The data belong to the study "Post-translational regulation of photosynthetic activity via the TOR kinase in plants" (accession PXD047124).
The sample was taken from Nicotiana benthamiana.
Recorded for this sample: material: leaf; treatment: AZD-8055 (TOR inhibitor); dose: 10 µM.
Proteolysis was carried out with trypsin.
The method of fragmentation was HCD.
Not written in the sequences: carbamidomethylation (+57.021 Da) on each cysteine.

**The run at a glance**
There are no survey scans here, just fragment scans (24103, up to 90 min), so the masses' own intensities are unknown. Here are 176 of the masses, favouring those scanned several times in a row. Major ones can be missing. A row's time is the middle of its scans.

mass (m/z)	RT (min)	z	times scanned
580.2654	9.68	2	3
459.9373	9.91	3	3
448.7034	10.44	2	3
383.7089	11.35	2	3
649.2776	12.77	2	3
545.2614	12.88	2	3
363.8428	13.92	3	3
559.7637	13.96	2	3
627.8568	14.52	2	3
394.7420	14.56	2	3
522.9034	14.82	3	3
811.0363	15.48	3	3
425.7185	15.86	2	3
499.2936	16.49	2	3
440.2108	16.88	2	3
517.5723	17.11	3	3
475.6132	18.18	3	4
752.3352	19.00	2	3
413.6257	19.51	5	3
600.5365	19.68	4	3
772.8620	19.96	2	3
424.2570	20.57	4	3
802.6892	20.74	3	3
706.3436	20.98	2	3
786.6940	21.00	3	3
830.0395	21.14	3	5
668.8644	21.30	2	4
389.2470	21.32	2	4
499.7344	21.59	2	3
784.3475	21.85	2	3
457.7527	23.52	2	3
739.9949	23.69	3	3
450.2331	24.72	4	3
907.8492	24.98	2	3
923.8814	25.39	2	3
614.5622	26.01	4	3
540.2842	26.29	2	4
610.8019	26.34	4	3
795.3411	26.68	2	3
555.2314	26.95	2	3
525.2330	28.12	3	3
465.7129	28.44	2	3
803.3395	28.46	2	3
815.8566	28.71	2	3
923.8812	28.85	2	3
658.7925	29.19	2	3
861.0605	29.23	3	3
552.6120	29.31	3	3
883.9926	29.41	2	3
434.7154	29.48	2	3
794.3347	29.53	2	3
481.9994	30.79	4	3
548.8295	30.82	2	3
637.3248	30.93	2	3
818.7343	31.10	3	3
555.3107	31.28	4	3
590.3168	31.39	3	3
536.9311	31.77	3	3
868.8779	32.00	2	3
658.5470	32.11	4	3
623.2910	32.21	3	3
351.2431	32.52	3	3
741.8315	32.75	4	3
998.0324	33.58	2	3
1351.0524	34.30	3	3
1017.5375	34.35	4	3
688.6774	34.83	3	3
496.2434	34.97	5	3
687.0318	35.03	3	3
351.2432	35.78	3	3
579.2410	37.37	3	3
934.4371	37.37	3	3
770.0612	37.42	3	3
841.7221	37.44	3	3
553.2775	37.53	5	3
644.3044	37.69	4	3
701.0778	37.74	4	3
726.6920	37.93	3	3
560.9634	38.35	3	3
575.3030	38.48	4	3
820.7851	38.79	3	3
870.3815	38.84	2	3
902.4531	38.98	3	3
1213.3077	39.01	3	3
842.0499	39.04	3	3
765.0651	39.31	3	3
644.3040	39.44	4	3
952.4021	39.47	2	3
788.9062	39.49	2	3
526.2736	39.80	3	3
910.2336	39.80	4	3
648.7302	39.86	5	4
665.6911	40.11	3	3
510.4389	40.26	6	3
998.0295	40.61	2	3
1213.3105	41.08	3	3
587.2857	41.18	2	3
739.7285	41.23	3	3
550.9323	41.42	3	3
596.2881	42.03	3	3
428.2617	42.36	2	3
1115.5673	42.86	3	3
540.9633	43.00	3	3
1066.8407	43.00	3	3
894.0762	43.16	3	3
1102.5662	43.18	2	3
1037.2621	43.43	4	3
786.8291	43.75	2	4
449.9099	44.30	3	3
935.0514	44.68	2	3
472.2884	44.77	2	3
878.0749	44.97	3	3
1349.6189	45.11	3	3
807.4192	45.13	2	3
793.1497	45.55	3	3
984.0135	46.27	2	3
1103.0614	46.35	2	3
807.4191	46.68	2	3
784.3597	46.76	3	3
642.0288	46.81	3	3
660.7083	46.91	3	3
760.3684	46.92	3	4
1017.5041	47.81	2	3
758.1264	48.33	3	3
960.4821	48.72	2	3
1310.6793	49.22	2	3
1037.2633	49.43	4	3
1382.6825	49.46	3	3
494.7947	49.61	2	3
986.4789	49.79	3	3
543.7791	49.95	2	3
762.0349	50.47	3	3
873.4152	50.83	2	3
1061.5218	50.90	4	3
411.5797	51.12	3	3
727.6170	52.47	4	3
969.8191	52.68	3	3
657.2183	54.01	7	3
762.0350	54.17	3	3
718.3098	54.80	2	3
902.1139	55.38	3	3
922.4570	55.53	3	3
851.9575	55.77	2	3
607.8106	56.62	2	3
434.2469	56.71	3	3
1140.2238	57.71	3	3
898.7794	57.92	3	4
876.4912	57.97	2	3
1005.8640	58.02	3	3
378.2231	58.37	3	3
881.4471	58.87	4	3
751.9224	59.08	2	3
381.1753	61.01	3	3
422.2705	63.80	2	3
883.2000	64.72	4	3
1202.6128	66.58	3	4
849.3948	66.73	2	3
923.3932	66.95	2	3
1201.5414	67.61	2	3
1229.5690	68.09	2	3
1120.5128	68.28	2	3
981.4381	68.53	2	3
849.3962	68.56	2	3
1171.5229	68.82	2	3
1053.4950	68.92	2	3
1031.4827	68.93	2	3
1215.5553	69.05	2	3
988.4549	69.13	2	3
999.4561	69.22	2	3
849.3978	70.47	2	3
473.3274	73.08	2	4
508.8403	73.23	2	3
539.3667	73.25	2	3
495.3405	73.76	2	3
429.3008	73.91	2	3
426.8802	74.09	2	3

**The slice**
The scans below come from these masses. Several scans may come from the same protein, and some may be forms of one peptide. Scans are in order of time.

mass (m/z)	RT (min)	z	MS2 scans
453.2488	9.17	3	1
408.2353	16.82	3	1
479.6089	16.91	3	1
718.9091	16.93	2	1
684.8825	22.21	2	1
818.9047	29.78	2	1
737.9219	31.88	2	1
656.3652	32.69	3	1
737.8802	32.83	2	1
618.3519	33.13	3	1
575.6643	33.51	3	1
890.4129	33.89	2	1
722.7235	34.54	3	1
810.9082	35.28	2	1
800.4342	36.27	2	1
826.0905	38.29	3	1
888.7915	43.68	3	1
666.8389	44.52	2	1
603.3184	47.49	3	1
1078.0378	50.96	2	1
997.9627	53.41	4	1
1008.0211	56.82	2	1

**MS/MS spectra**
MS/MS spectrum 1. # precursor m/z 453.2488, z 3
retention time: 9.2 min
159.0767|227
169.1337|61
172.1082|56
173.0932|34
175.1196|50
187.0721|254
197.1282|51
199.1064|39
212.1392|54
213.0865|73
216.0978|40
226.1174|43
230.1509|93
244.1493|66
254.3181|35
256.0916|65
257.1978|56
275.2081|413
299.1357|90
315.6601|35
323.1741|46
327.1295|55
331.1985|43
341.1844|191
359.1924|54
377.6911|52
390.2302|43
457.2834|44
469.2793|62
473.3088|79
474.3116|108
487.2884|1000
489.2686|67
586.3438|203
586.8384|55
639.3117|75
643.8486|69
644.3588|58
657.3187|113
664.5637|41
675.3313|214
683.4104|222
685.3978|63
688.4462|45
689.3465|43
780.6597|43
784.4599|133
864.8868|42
Best hit: ADSATKTPVPDKK (high)
From: a variant or close relative of Histone deacetylase HDT1-like (LOC104215953, A0A1U7VH13, Nicotiana sylvestris)
Fragment ions:
159.0767  a2
169.1337  internal PV-CO
173.0932  internal AT
187.0721  b2
197.1282  internal PV
199.1064  internal TP
212.1392  internal TK-H2O
213.0865  internal PD
230.1509  internal TK
244.1493  y4++
256.0916  b3-H2O
257.1978  y2-H2O
275.2081  y2
327.1295  b4-H2O
331.1985  internal TKT
341.1844  internal PDK
377.6911  b8-H2O++
390.2302  y3
469.2793  y4-H2O
487.2884  y4
586.3438  y11++
643.8486  y12++
657.3187  b7-H2O
675.3313  b7
683.4104  y6
784.4599  y7

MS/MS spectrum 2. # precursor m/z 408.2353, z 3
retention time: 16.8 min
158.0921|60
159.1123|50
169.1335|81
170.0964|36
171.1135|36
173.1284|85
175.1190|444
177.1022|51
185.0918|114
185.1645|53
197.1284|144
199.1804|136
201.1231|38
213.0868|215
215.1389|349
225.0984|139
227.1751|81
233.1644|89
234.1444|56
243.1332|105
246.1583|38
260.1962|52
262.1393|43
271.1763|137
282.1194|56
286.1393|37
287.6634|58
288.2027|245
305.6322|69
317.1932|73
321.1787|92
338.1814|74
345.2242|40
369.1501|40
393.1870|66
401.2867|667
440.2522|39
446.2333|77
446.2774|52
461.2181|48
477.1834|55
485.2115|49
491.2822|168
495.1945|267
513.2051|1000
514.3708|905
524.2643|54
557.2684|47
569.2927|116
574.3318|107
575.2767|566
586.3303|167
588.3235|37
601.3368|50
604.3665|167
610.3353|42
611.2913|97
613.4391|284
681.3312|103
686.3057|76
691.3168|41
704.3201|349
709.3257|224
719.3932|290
Best hit: SHGSSGPVIIIR (high)
From: Serrate RNA effector molecule isoform X1 (LOC104214238, A0A1U7VB37, Nicotiana sylvestris)
Fragment ions:
158.0921  y1-NH3
169.1335  internal PV-CO
175.1190  y1
197.1284  internal PV
199.1804  internal II-CO
225.0984  b2
227.1751  internal II
271.1763  y2-NH3
282.1194  b3
288.2027  y2
305.6322  b7++
369.1501  b4
401.2867  y3
485.2115  a6
495.1945  b6-H2O
513.2051  b6
514.3708  y4
613.4391  y5
681.3312  a8
691.3168  b8-H2O
709.3257  b8

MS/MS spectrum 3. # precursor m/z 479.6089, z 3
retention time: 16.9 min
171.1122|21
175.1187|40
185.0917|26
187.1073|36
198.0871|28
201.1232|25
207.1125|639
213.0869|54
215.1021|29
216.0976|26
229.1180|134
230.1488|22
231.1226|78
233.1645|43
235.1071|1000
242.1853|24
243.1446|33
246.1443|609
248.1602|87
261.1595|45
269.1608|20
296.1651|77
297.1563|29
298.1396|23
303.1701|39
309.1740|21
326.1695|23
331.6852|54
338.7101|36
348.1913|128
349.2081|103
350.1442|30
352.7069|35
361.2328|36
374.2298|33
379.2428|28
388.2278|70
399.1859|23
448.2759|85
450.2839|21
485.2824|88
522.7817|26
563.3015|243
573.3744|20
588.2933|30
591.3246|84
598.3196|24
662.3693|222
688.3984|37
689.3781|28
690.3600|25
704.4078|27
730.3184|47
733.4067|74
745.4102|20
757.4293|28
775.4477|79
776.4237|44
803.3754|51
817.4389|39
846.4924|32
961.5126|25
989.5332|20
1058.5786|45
Best hit: LKHPDLAVDVTTK (high)
From: Serrate RNA effector molecule isoform X1 (LOC104214238, A0A1U7VB37, Nicotiana sylvestris)
Fragment ions:
230.1488  y2-H2O
242.1853  b2
248.1602  y2
296.1651  b5++
326.1695  internal PDL
331.6852  y6++
349.2081  y3
350.1442  internal HPD
352.7069  b6++
361.2328  b3-H2O
379.2428  b3
388.2278  b7++
448.2759  y4
563.3015  y5
591.3246  b5
598.3196  y11++
662.3693  y6
704.4078  b6
733.4067  y7
757.4293  b7-H2O
775.4477  b7
846.4924  y8
961.5126  y9
989.5332  b9
1058.5786  y10

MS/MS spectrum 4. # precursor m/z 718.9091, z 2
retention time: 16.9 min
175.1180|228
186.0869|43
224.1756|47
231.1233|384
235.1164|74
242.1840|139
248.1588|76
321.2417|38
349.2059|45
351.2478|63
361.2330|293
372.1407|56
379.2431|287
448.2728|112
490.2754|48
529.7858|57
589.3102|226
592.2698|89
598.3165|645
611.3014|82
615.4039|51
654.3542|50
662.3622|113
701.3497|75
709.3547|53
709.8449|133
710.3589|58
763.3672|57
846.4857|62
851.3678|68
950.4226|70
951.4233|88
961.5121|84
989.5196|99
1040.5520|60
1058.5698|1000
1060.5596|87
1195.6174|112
The same neutral mass as scan 3, in a different charge state and at about the same time. The peaks in common include that scan's y2, y3, y4, y6, y8, y9, y10 and y11++.
Best hit: LKHPDLAVDVTTK (high)
From: Serrate RNA effector molecule isoform X1 (LOC104214238, A0A1U7VB37, Nicotiana sylvestris)
Fragment ions:
224.1756  b2-H2O
235.1164  internal HP
242.1840  b2
248.1588  y2
349.2059  y3
351.2478  a3
361.2330  b3-H2O
379.2431  b3
448.2728  y4
529.7858  y10++
589.3102  y11-H2O++
598.3165  y11++
611.3014  internal PDLAVD
662.3622  y6
846.4857  y8
961.5121  y9
1040.5520  y10-H2O
1058.5698  y10
1195.6174  y11

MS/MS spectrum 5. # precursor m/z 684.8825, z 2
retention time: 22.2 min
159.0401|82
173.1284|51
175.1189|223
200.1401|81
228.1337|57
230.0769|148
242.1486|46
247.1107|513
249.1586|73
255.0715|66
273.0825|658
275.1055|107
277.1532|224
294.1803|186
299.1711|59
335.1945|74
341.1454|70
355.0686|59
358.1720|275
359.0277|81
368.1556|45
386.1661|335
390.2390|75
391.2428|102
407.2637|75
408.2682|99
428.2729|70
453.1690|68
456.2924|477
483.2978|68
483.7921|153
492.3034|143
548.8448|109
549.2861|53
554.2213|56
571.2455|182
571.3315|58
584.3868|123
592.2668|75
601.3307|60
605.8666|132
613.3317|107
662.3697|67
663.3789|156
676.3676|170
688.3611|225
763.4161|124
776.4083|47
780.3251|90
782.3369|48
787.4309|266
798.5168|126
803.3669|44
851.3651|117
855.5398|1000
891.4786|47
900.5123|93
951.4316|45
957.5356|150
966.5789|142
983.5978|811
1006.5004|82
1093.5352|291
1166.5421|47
Best hit: no confident match

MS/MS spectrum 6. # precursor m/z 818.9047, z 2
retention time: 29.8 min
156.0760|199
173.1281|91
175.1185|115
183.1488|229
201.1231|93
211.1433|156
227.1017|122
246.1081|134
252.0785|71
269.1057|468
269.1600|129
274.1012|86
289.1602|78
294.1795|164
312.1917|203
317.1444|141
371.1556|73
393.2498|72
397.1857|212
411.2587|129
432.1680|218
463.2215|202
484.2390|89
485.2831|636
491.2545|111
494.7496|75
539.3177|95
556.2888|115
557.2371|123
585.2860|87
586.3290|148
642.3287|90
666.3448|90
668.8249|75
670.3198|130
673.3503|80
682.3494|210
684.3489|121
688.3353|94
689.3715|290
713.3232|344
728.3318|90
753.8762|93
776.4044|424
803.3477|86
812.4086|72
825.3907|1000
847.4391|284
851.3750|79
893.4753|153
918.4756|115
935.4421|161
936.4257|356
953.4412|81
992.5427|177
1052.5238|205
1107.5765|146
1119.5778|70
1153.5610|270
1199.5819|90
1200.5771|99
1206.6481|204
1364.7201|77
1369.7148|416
Best hit: SGEPLTVQPGDGMVLH (high)
From: Histone deacetylase HDT1-like (LOC104215953, A0A1U7VH13, Nicotiana sylvestris)
Fragment ions:
156.0760  y1
246.1081  a3
269.1600  y2
274.1012  b3
294.1795  internal PLT-H2O
312.1917  internal PLT
371.1556  b4
411.2587  internal PLTV
484.2390  b5
539.3177  internal PLTVQ
556.2888  y5
557.2371  internal PGDGMV
585.2860  b6
666.3448  b7-H2O
673.3503  y13-H2O++
682.3494  y13++
684.3489  b7
728.3318  y7
812.4086  b8
825.3907  y8
935.4421  y9-H2O
936.4257  y9-NH3
953.4412  y9
1052.5238  y10
1153.5610  y11

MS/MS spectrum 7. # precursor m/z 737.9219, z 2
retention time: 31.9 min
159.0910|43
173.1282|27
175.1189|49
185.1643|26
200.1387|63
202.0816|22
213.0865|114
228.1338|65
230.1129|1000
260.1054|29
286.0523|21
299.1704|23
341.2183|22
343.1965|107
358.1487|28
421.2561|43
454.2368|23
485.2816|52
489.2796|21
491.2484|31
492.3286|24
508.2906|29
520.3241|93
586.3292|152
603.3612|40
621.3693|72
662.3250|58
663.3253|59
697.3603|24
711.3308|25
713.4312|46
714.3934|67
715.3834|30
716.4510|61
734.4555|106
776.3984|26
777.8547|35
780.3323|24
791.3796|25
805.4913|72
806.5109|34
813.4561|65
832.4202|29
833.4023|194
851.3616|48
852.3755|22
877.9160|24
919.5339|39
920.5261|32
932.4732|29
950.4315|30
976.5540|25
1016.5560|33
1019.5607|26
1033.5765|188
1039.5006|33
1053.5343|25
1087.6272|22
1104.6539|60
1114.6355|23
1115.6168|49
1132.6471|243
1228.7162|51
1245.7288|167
Best hit: LLGHVTIANGGVLPN (high)
From: Histone H2A (LOC104246844, A0A1U7YAA0, Nicotiana sylvestris)
Fragment ions:
213.0865  y2-NH3
230.1129  y2
299.1704  internal IAN
343.1965  y3
421.2561  b4
492.3286  a5
508.2906  b11-H2O++
520.3241  b5
603.3612  b6-H2O
621.3693  b6
716.4510  b7-H2O
734.4555  b7
805.4913  b8
919.5339  b9
976.5540  b10
1016.5560  b11-NH3
1033.5765  b11
1104.6539  a12
1114.6355  b12-H2O
1115.6168  b12-NH3
1132.6471  b12
1245.7288  b13

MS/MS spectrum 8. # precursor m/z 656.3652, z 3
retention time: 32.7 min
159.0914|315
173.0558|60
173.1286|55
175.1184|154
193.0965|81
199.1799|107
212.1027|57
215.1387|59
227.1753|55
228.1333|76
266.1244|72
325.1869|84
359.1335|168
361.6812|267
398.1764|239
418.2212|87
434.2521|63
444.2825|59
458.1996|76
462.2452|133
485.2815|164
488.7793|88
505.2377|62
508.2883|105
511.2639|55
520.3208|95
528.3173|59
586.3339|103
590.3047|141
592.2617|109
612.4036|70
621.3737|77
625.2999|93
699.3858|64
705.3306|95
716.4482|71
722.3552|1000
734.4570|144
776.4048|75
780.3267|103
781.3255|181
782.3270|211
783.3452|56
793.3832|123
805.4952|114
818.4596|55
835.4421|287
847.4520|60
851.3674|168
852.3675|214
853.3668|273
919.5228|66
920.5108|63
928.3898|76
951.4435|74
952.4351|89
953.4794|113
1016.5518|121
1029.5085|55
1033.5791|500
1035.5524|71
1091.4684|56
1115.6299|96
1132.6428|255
Compared with scan 7, the neutral mass is about 492.24 Da heavier. The peaks in common include that scan's b5, b6, b7, b8, b9, b11 and b12. Moved by the same mass: scan 7's y2 to 722.3552 (y6 here), y3 to 835.4421 (y7 here).
Best hit: LLGHVTIANGGVLPNIHQN (high)
From: Histone H2A (LOC104246844, A0A1U7YAA0, Nicotiana sylvestris)
Fragment ions:
199.1799  a2
212.1027  internal PN
215.1387  internal TI
227.1753  b2
228.1333  internal NI
266.1244  internal HQ
325.1869  internal LPN
361.6812  y6++
398.1764  y3
418.2212  y7++
462.2452  internal PNIH
488.7793  b10++
508.2883  b11-H2O++
511.2639  y4
520.3208  b5
590.3047  internal PNIHQ
621.3737  b6
625.2999  y5
705.3306  y6-NH3
716.4482  b7-H2O
722.3552  y6
734.4570  b7
805.4952  b8
835.4421  y7
919.5228  b9
1016.5518  b11-NH3
1033.5791  b11
1115.6299  b12-NH3
1132.6428  b12

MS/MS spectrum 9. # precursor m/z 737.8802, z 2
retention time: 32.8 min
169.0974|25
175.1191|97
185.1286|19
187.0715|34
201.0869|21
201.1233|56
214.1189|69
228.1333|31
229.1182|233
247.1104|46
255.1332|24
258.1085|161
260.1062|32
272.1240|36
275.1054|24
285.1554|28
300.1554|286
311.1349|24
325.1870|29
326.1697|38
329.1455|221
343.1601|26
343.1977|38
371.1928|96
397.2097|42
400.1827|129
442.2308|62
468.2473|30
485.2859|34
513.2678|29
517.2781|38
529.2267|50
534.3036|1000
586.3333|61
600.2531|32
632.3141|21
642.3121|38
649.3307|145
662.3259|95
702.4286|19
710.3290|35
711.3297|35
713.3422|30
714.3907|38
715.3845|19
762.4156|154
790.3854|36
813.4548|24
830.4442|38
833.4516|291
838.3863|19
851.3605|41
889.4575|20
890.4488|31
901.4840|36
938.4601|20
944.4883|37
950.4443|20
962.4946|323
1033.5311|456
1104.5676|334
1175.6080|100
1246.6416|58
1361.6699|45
Best hit: IDAAAAEALDPYVR (high)
From: Serrate RNA effector molecule isoform X1 (LOC104214238, A0A1U7VB37, Nicotiana sylvestris)
Fragment ions:
175.1191  y1
185.1286  internal AL
187.0715  internal DA
201.0869  internal AE
201.1233  a2
214.1189  internal AAA
229.1182  b2
258.1085  internal DAA
272.1240  internal AAE
285.1554  internal AAAA
300.1554  b3
326.1697  internal LDP
329.1455  internal DAAA
343.1601  internal AAAE
343.1977  a4
371.1928  b4
397.2097  internal ALDP
442.2308  b5
513.2678  b6
534.3036  y4
642.3121  b7
649.3307  y5
713.3422  b8
762.4156  y6
833.4516  y7
944.4883  y8-H2O
962.4946  y8
1033.5311  y9
1104.5676  y10
1175.6080  y11
1246.6416  y12
1361.6699  y13

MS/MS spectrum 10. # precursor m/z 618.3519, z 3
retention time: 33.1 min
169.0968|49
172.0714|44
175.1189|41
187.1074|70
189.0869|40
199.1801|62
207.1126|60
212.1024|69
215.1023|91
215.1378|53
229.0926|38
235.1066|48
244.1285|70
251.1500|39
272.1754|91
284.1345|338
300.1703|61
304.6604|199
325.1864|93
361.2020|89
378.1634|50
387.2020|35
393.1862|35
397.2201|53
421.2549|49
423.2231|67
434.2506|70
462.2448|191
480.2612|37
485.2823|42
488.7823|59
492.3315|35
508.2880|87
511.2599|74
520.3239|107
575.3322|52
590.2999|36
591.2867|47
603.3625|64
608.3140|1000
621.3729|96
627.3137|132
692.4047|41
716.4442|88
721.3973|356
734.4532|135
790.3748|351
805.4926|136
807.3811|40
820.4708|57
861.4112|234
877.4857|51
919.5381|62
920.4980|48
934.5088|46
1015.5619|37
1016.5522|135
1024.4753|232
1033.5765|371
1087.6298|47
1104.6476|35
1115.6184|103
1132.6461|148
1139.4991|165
Relative to scan 8, this peptide measures about 114.04 Da lighter. Shared peaks include that scan's b5, b6, b7, b8, b9, b10++, b11 and b12. Shifted by that mass, divided by the ion's charge: that scan's y3 to 284.1345 (y2 here), y4 to 397.2201 (y3 here), y5 to 511.2599 (y4 here), y6 to 608.3140 (y5 here), y6++ to 304.6604 (y5++ here).
Best hit: LLGHVTIANGGVLPNIHQ (high)
From: Histone H2A (LOC104246844, A0A1U7YAA0, Nicotiana sylvestris)
Fragment ions:
172.0714  internal NG
199.1801  a2
212.1024  internal PN
215.1378  internal TI
229.0926  internal NGG
251.1500  internal IH
284.1345  y2
304.6604  y5++
325.1864  internal LPN
361.2020  y6++
397.2201  y3
421.2549  b4
462.2448  internal PNIH
488.7823  b10++
492.3315  a5
508.2880  b11-H2O++
511.2599  y4
520.3239  b5
591.2867  y5-NH3
603.3625  b6-H2O
608.3140  y5
621.3729  b6
716.4442  b7-H2O
721.3973  y6
734.4532  b7
805.4926  b8
820.4708  y7
877.4857  y8
919.5381  b9
934.5088  y9
1015.5619  b11-H2O
1016.5522  b11-NH3
1033.5765  b11
1104.6476  a12
1115.6184  b12-NH3
1132.6461  b12

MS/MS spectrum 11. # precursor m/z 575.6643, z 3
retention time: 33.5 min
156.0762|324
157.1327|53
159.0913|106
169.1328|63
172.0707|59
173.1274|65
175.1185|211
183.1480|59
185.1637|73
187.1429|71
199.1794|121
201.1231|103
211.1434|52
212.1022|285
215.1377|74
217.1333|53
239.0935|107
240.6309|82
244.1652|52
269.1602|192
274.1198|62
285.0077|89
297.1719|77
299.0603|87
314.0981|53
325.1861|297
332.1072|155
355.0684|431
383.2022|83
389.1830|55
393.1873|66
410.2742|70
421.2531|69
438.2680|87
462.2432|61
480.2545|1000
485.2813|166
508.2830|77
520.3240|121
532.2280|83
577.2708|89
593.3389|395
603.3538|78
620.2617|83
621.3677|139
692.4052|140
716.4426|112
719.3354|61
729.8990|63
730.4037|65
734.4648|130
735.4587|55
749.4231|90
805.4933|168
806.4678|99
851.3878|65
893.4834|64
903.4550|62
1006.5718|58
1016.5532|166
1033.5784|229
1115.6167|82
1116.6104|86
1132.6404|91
Compared with scan 10, this peptide measures about 128.06 Da lighter. Recurring here: scan 10's b4, b5, b6, b7, b8, b11 and b12. Shifted by that mass, divided by the ion's charge: scan 10's y2 to 156.0762 (y1 here), y3 to 269.1602 (y2 here), y4 to 383.2022 (y3 here), y5 to 480.2545 (y4 here), y5++ to 240.6309 (y4++ here).
Best hit: LLGHVTIANGGVLPNIH (high)
From: Histone H2A (LOC104246844, A0A1U7YAA0, Nicotiana sylvestris)
Fragment ions:
156.0762  y1
172.0707  internal NG
173.1274  internal VT-CO
183.1480  internal LP-CO
187.1429  internal TI-CO
199.1794  a2
201.1231  internal VT
211.1434  internal LP
212.1022  internal PN
215.1377  internal TI
240.6309  y4++
269.1602  y2
297.1719  y5++
325.1861  internal LPN
383.2022  y3
421.2531  b4
438.2680  internal LPNI
462.2432  y4-H2O
480.2545  y4
508.2830  b11-H2O++
520.3240  b5
593.3389  y5
603.3538  b6-H2O
621.3677  b6
692.4052  y6
716.4426  b7-H2O
734.4648  b7
749.4231  y7
805.4933  b8
903.4550  y9-NH3
1016.5532  b11-NH3
1033.5784  b11
1115.6167  b12-NH3
1116.6104  b12-NH3 isotope
1132.6404  b12

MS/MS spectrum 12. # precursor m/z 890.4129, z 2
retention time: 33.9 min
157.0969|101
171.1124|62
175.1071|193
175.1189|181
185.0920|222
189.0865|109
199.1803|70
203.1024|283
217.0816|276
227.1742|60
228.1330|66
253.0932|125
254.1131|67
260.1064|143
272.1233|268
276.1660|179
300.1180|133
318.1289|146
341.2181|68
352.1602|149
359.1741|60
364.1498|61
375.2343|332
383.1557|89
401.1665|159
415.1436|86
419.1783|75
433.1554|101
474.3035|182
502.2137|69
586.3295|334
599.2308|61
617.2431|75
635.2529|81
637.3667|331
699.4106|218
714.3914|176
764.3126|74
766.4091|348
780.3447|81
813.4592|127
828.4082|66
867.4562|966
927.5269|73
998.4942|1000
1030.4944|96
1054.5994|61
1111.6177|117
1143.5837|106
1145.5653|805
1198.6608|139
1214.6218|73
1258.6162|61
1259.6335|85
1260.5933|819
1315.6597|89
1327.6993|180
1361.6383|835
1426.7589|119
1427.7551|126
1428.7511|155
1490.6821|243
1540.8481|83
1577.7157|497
Best hit: TTSETDFMTEYVVTR (high)
From: Mitogen-activated protein kinase (LOC104218957, A0A1U7VSF3, Nicotiana sylvestris)
Fragment ions:
175.1071  a2
175.1189  y1
185.0920  b2-H2O
189.0865  internal TS
203.1024  b2
217.0816  internal SE
272.1233  b3-H2O
276.1660  y2
300.1180  internal TSE-H2O
318.1289  internal TSE
364.1498  internal TDF
375.2343  y3
401.1665  b4-H2O
419.1783  b4
433.1554  internal SETD
474.3035  y4
502.2137  b5-H2O
617.2431  b6-H2O
635.2529  b6
637.3667  y5
764.3126  b7-H2O
766.4091  y6
867.4562  y7
998.4942  y8
1145.5653  y9
1260.5933  y10
1361.6383  y11
1490.6821  y12
1577.7157  y13

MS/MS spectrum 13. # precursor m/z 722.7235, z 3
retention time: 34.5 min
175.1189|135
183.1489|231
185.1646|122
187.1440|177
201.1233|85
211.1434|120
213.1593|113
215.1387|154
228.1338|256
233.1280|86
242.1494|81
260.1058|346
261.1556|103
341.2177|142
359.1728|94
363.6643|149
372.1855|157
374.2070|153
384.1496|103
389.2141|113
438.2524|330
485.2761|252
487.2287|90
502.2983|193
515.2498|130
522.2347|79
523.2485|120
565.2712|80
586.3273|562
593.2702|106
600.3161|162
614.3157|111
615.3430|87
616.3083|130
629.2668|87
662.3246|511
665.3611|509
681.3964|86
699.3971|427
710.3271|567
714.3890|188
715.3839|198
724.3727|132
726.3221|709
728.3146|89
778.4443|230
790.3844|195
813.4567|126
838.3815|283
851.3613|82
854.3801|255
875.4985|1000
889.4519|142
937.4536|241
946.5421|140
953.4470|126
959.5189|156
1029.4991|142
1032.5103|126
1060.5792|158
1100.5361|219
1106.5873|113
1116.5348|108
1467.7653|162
Best hit: LTNEKIPYFNAPIYLQNK (high)
From: H/ACA ribonucleoprotein complex subunit (LOC104246230, A0A1U7Y847, Nicotiana sylvestris)
Fragment ions:
187.1440  a2
215.1387  b2
261.1556  y2
372.1855  y3-NH3
374.2070  internal IPY
389.2141  y3
438.2524  y7++
485.2761  y4-NH3
502.2983  y4
522.2347  internal PYFN
593.2702  internal PYFNA
665.3611  y5
681.3964  b6-H2O
699.3971  b6
778.4443  y6
875.4985  y7
946.5421  y8
959.5189  b8
1060.5792  y9
1106.5873  b9
1467.7653  y12

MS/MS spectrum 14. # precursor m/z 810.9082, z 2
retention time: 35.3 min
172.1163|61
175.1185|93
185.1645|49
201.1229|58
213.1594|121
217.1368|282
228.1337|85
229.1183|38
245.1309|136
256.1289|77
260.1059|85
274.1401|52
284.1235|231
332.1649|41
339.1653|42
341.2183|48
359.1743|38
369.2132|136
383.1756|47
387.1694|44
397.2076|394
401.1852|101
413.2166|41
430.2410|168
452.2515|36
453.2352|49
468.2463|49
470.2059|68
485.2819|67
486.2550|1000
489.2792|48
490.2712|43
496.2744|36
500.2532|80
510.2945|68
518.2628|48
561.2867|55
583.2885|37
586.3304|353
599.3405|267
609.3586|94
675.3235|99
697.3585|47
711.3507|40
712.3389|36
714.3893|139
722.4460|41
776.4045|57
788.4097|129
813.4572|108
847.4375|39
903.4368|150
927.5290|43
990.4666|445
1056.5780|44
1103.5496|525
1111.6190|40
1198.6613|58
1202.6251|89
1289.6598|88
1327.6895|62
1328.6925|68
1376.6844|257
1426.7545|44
Best hit: MISSVLSDINMPSAR (high)
From: AAA-ATPase At3g50940 (LOC107777233, A0A1S3YKD5, Nicotiana tabacum)
Fragment ions:
175.1185  y1
217.1368  a2
245.1309  b2
256.1289  internal PSA
274.1401  internal SSV
332.1649  b3
359.1743  internal INM
387.1694  internal MPSA
401.1852  b4-H2O
413.2166  y4-NH3
430.2410  y4
490.2712  a5
500.2532  b5-H2O
518.2628  b5
561.2867  y5
675.3235  y6
788.4097  y7
903.4368  y8
990.4666  y9
1103.5496  y10
1202.6251  y11
1289.6598  y12
1376.6844  y13

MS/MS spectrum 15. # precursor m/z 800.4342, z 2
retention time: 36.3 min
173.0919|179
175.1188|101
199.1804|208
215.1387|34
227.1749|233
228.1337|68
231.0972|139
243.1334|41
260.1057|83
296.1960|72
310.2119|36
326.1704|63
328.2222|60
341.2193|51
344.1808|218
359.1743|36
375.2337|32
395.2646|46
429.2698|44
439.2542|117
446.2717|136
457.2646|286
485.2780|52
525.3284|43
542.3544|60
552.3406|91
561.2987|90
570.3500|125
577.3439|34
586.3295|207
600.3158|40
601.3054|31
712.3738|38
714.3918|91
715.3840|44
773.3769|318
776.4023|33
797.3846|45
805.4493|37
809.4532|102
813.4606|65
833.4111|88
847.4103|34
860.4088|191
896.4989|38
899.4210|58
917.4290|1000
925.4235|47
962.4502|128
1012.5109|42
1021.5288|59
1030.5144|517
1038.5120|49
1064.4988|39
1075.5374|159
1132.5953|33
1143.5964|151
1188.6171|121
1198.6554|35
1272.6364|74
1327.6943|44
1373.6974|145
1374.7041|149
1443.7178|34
Best hit: LITELLGSPDDASLR (high)
From: a variant or close relative of Mitogen-activated protein kinase (LOC104218957, A0A1U7VSF3, Nicotiana sylvestris)
Fragment ions:
175.1188  y1
199.1804  a2
215.1387  internal IT
227.1749  b2
231.0972  internal TE
243.1334  internal EL
310.2119  b3-H2O
326.1704  internal ITE-H2O
328.2222  b3
344.1808  internal ITE
375.2337  y3
429.2698  a4
439.2542  b4-H2O
446.2717  y4
457.2646  b4
542.3544  a5
552.3406  b5-H2O
561.2987  y5
570.3500  b5
773.3769  y7
860.4088  y8
899.4210  y9-H2O
917.4290  y9
1012.5109  y10-H2O
1030.5144  y10
1143.5964  y11
1272.6364  y12
1373.6974  y13
1374.7041  y13 isotope

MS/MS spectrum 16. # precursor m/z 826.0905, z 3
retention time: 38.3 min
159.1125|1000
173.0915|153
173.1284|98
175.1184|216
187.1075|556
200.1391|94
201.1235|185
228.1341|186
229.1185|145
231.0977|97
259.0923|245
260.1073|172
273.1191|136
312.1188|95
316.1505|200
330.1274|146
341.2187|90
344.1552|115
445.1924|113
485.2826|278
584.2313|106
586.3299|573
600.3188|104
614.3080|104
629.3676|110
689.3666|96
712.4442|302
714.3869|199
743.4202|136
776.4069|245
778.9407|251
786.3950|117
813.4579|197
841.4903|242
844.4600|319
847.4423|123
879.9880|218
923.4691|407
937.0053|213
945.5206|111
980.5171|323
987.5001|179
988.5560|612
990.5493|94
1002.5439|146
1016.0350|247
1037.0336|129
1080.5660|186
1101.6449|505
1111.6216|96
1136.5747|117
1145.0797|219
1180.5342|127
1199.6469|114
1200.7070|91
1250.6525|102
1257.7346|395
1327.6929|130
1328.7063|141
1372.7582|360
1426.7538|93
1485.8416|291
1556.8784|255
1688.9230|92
Best hit: SVEEASNAMALDGVIFEGGPVKVR selected as M+1 (high)
From: Splicing factor U2af large subunit (LOC104240831, A0A1U7XSX2, Nicotiana sylvestris)
Fragment ions:
159.1125  a2
175.1184  y1
187.1075  b2
201.1235  internal VE-CO
229.1185  internal VE
231.0977  internal EE-CO
259.0923  internal EE
273.1191  internal ASN
312.1188  internal EEA-H2O
316.1505  b3
330.1274  internal EEA
344.1552  internal ASNA
445.1924  b4
629.3676  y12++
712.4442  y7
743.4202  y14++
778.9407  y15++
841.4903  y8
844.4600  y16++
879.9880  y17++
937.0053  y18++
980.5171  y19++
988.5560  y9
1016.0350  y20++
1080.5660  y21++
1101.6449  y10
1136.5747  y22-NH3++
1145.0797  y22++
1200.7070  y11
1257.7346  y12
1372.7582  y13
1485.8416  y14
1556.8784  y15

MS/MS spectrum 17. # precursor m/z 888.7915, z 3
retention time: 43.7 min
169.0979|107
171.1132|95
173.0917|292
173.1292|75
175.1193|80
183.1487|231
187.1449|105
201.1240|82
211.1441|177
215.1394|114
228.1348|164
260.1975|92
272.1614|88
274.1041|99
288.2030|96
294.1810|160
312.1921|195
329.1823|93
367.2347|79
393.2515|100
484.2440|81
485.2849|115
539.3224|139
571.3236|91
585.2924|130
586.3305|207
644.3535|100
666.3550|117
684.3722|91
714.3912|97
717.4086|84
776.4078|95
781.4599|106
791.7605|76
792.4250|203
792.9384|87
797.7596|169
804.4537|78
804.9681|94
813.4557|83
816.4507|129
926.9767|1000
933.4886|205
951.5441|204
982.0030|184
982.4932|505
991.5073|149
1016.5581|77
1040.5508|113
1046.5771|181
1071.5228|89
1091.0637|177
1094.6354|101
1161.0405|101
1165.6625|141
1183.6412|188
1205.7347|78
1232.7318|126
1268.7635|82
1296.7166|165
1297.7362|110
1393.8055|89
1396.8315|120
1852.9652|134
Against scan 6, the neutral mass is about 1027.56 Da heavier. The peaks in common include that scan's b3, b5 and b6. Shifted by that mass: scan 6's y1 to 1183.6412 (y11 here), y2 to 1296.7166 (y12 here), y8 to 1852.9652 (y18 here).
Best hit: SGEPLTVQPGDGMVLHLSQ(+0.98)ASLGELK (fairly high)
From: Histone deacetylase HDT1-like (LOC104215953, A0A1U7VH13, Nicotiana sylvestris)
Fragment ions:
260.1975  y2
272.1614  internal ASL
274.1041  b3
294.1810  internal PLT-H2O
312.1921  internal PLT
329.1823  internal TVQ
484.2440  b5
539.3224  internal PLTVQ
585.2924  b6
666.3550  b7-H2O
717.4086  y7
792.4250  y15++
797.7596  y23+++
926.9767  y18++
933.4886  y9
982.0030  y19-H2O++
982.4932  y19-NH3++
1040.5508  y20++
1046.5771  y10
1091.0637  y21++
1183.6412  y11
1296.7166  y12
1852.9652  y18

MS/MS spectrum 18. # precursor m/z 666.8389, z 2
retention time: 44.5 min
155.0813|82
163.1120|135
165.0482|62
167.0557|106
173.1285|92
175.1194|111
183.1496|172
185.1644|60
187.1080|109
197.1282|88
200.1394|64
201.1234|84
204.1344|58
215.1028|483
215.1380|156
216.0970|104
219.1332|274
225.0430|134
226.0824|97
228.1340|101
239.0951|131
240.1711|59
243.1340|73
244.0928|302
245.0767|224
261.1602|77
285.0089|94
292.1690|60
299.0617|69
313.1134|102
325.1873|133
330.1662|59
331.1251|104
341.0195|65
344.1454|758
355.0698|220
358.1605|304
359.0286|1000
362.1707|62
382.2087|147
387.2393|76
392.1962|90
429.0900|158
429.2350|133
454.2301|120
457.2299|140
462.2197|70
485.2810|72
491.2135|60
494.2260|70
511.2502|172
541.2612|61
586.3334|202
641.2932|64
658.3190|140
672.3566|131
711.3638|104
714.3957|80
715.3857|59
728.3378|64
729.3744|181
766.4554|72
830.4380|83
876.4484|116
Best hit: VDEIFGPINESL (high)
From: H/ACA ribonucleoprotein complex subunit (LOC104246230, A0A1U7Y847, Nicotiana sylvestris)
Fragment ions:
187.1080  a2
201.1234  y2-H2O
215.1028  b2
219.1332  y2
313.1134  internal NES-H2O
325.1873  internal PIN
330.1662  y3-H2O
331.1251  internal NES
344.1454  b3
358.1605  internal DEI
382.2087  internal GPIN
429.2350  a4
454.2301  internal PINE
457.2299  b4
462.2197  y4
541.2612  internal PINES
658.3190  precursor-NH3++
672.3566  y6
711.3638  y7-H2O
729.3744  y7
876.4484  y8

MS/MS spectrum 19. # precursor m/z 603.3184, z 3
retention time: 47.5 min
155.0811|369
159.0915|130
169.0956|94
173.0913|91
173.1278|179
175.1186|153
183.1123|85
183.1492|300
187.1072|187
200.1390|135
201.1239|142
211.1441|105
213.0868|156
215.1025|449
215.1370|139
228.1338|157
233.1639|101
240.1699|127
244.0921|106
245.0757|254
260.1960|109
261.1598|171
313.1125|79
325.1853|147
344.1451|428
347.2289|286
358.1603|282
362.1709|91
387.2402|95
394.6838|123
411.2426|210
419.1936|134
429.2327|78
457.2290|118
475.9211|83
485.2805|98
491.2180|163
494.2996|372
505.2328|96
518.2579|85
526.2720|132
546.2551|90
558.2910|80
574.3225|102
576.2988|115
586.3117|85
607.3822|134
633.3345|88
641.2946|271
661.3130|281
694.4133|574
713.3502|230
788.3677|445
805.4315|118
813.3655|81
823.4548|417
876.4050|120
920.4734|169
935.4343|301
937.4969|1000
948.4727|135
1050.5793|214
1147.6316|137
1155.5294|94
Relative to scan 18, this peptide measures about 475.27 Da heavier. Recurring here: scan 18's b2, b3 and b4. Shifted by that mass: that scan's y2 to 694.4133 (y6 here), y4 to 937.4969 (y8 here), y6 to 1147.6316 (y10 here).
Best hit: VDEIFGPINESLFSIK (high)
From: H/ACA ribonucleoprotein complex subunit (LOC104246230, A0A1U7Y847, Nicotiana sylvestris)
Fragment ions:
155.0811  internal GP
173.1278  internal SL-CO
183.1123  internal SL-H2O
183.1492  internal PI-CO
187.1072  a2
200.1390  internal IN-CO
201.1239  internal SL
211.1441  internal PI
215.1025  b2
228.1338  internal IN
233.1639  internal IF-CO
244.0921  internal NE
245.0757  internal DE
260.1960  y2
261.1598  internal IF
325.1853  internal PIN
344.1451  b3
347.2289  y3
358.1603  internal DEI
429.2327  a4
457.2290  b4
494.2996  y4
505.2328  internal DEIF
574.3225  y10++
607.3822  y5
661.3130  b6
694.4133  y6
823.4548  y7
920.4734  y8-NH3
937.4969  y8
1050.5793  y9
1147.6316  y10

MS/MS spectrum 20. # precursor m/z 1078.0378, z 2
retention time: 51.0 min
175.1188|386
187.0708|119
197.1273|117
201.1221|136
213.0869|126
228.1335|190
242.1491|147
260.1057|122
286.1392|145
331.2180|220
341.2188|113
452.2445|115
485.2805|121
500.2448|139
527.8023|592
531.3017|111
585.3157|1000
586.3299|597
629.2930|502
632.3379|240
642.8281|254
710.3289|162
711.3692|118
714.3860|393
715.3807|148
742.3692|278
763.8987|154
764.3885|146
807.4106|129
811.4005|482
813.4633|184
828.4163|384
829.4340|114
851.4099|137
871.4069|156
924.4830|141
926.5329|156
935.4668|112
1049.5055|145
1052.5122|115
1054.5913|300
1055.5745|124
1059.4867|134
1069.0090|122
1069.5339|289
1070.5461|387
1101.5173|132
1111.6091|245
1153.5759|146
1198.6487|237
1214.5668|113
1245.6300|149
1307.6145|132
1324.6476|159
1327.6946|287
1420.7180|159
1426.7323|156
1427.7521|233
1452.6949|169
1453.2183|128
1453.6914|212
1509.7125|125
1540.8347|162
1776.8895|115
Best hit: (-17.03)-QFIQELEDDILPAEAERR (high)
From: Serrate RNA effector molecule isoform X1 (LOC104214238, A0A1U7VB37, Nicotiana sylvestris)
Fragment ions:
175.1188  y1
242.1491  internal IQ
331.2180  y2
500.2448  b4
527.8023  y9++
531.3017  y4
585.3157  y10++
629.2930  b5
642.8281  y11++
742.3692  b6
763.8987  y13++
811.4005  y7-NH3
828.4163  y7
871.4069  b7
924.4830  y8-NH3
1054.5913  y9
1069.5339  precursor-NH3++
1214.5668  b10

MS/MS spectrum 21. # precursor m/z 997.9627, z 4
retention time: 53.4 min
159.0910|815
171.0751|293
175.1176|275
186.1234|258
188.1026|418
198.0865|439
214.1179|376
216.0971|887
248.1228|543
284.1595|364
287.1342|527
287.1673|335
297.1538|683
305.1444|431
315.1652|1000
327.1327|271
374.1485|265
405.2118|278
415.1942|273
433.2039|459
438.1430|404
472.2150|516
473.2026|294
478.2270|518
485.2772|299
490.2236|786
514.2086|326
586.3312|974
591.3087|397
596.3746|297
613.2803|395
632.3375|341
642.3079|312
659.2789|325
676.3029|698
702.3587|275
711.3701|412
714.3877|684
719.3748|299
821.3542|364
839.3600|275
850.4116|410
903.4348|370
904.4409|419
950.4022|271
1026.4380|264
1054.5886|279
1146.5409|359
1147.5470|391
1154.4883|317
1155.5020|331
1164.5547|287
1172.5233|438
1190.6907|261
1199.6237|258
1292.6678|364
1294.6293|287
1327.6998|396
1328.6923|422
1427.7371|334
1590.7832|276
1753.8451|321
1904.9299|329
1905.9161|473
Best hit: unidentified

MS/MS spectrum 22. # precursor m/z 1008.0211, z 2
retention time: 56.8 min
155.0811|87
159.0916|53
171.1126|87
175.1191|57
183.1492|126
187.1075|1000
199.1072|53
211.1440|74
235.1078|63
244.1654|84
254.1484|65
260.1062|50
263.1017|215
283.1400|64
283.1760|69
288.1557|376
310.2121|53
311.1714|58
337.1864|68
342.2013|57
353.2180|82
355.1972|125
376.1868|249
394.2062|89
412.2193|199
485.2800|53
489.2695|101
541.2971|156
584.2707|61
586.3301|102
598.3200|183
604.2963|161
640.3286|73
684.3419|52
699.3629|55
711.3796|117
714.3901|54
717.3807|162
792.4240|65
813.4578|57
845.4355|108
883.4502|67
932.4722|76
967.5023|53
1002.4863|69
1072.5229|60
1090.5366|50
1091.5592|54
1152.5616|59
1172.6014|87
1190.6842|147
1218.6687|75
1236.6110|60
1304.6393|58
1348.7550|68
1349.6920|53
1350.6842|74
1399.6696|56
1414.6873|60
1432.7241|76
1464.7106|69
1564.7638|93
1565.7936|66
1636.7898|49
Best hit: DFLLDLQSGTVDIGPGVTPA (high)
From: Serrate RNA effector molecule isoform X1 (LOC104214238, A0A1U7VB37, Nicotiana sylvestris)
Fragment ions:
155.0811  internal GP
171.1126  internal IG
187.1075  y2
199.1072  internal TP
235.1078  a2
254.1484  internal PGV
263.1017  b2
288.1557  y3
311.1714  internal GPGV
342.2013  internal LLD
355.1972  internal PGVT
376.1868  b3
489.2695  b4
541.2971  y6
598.3200  y7
604.2963  b5
699.3629  b6-H2O
717.3807  b6
845.4355  b7
932.4722  b8
1072.5229  b10-H2O
1090.5366  b10
1304.6393  b12

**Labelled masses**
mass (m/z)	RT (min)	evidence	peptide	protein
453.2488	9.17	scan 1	ADSATKTPVPDKK	a variant or close relative of Histone deacetylase HDT1-like (A0A1U7VH13)
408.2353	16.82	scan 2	SHGSSGPVIIIR	Serrate RNA effector molecule isoform X1 (A0A1U7VB37)
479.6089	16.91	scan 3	LKHPDLAVDVTTK	Serrate RNA effector molecule isoform X1 (A0A1U7VB37)
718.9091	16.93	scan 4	LKHPDLAVDVTTK	Serrate RNA effector molecule isoform X1 (A0A1U7VB37)
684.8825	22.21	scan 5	unlabelled	-
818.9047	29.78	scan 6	SGEPLTVQPGDGMVLH	Histone deacetylase HDT1-like (A0A1U7VH13)
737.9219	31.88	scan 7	LLGHVTIANGGVLPN	Histone H2A (A0A1U7YAA0)
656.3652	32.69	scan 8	LLGHVTIANGGVLPNIHQN	Histone H2A (A0A1U7YAA0)
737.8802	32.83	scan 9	IDAAAAEALDPYVR	Serrate RNA effector molecule isoform X1 (A0A1U7VB37)
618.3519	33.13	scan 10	LLGHVTIANGGVLPNIHQ	Histone H2A (A0A1U7YAA0)
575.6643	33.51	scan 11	LLGHVTIANGGVLPNIH	Histone H2A (A0A1U7YAA0)
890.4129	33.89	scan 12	TTSETDFMTEYVVTR	Mitogen-activated protein kinase (A0A1U7VSF3)
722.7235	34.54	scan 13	LTNEKIPYFNAPIYLQNK	H/ACA ribonucleoprotein complex subunit (A0A1U7Y847)
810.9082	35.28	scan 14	MISSVLSDINMPSAR	AAA-ATPase At3g50940 (A0A1S3YKD5)
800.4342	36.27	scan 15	LITELLGSPDDASLR	a variant or close relative of Mitogen-activated protein kinase (A0A1U7VSF3)
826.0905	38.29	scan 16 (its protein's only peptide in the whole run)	SVEEASNAMALDGVIFEGGPVKVR selected as M+1	Splicing factor U2af large subunit (A0A1U7XSX2) (rests on one peptide)
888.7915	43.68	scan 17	SGEPLTVQPGDGMVLHLSQ(+0.98)ASLGELK	Histone deacetylase HDT1-like (A0A1U7VH13)
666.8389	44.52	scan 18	VDEIFGPINESL	H/ACA ribonucleoprotein complex subunit (A0A1U7Y847)
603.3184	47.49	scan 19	VDEIFGPINESLFSIK	H/ACA ribonucleoprotein complex subunit (A0A1U7Y847)
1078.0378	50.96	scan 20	(-17.03)-QFIQELEDDILPAEAERR	Serrate RNA effector molecule isoform X1 (A0A1U7VB37)
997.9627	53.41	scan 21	unlabelled	-
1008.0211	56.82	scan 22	DFLLDLQSGTVDIGPGVTPA	Serrate RNA effector molecule isoform X1 (A0A1U7VB37)

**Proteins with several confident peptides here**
- Scans 1, 6 and 17: 3 peptides of Histone deacetylase HDT1-like (LOC104215953, A0A1U7VH13, Nicotiana sylvestris) or of its close relatives.
- Scans 2, 3, 4, 9, 20 and 22: 5 peptides of Serrate RNA effector molecule isoform X1 (LOC104214238, A0A1U7VB37, Nicotiana sylvestris). These scans cover residues 212-229, 281-300, 391-402, 490-503 and 537-549 of its 749 residues.
- Scans 7, 8, 10 and 11: 4 peptides of Histone H2A (LOC104246844, A0A1U7YAA0, Nicotiana sylvestris). These scans cover residues 104-122 of its 142 residues.
- Scans 12 and 15: 2 peptides of Mitogen-activated protein kinase (LOC104218957, A0A1U7VSF3, Nicotiana sylvestris) or of its close relatives.
- Scans 13, 18 and 19: 3 peptides of H/ACA ribonucleoprotein complex subunit (LOC104246230, A0A1U7Y847, Nicotiana sylvestris). These scans cover residues 62-79 and 85-100 of its 188 residues.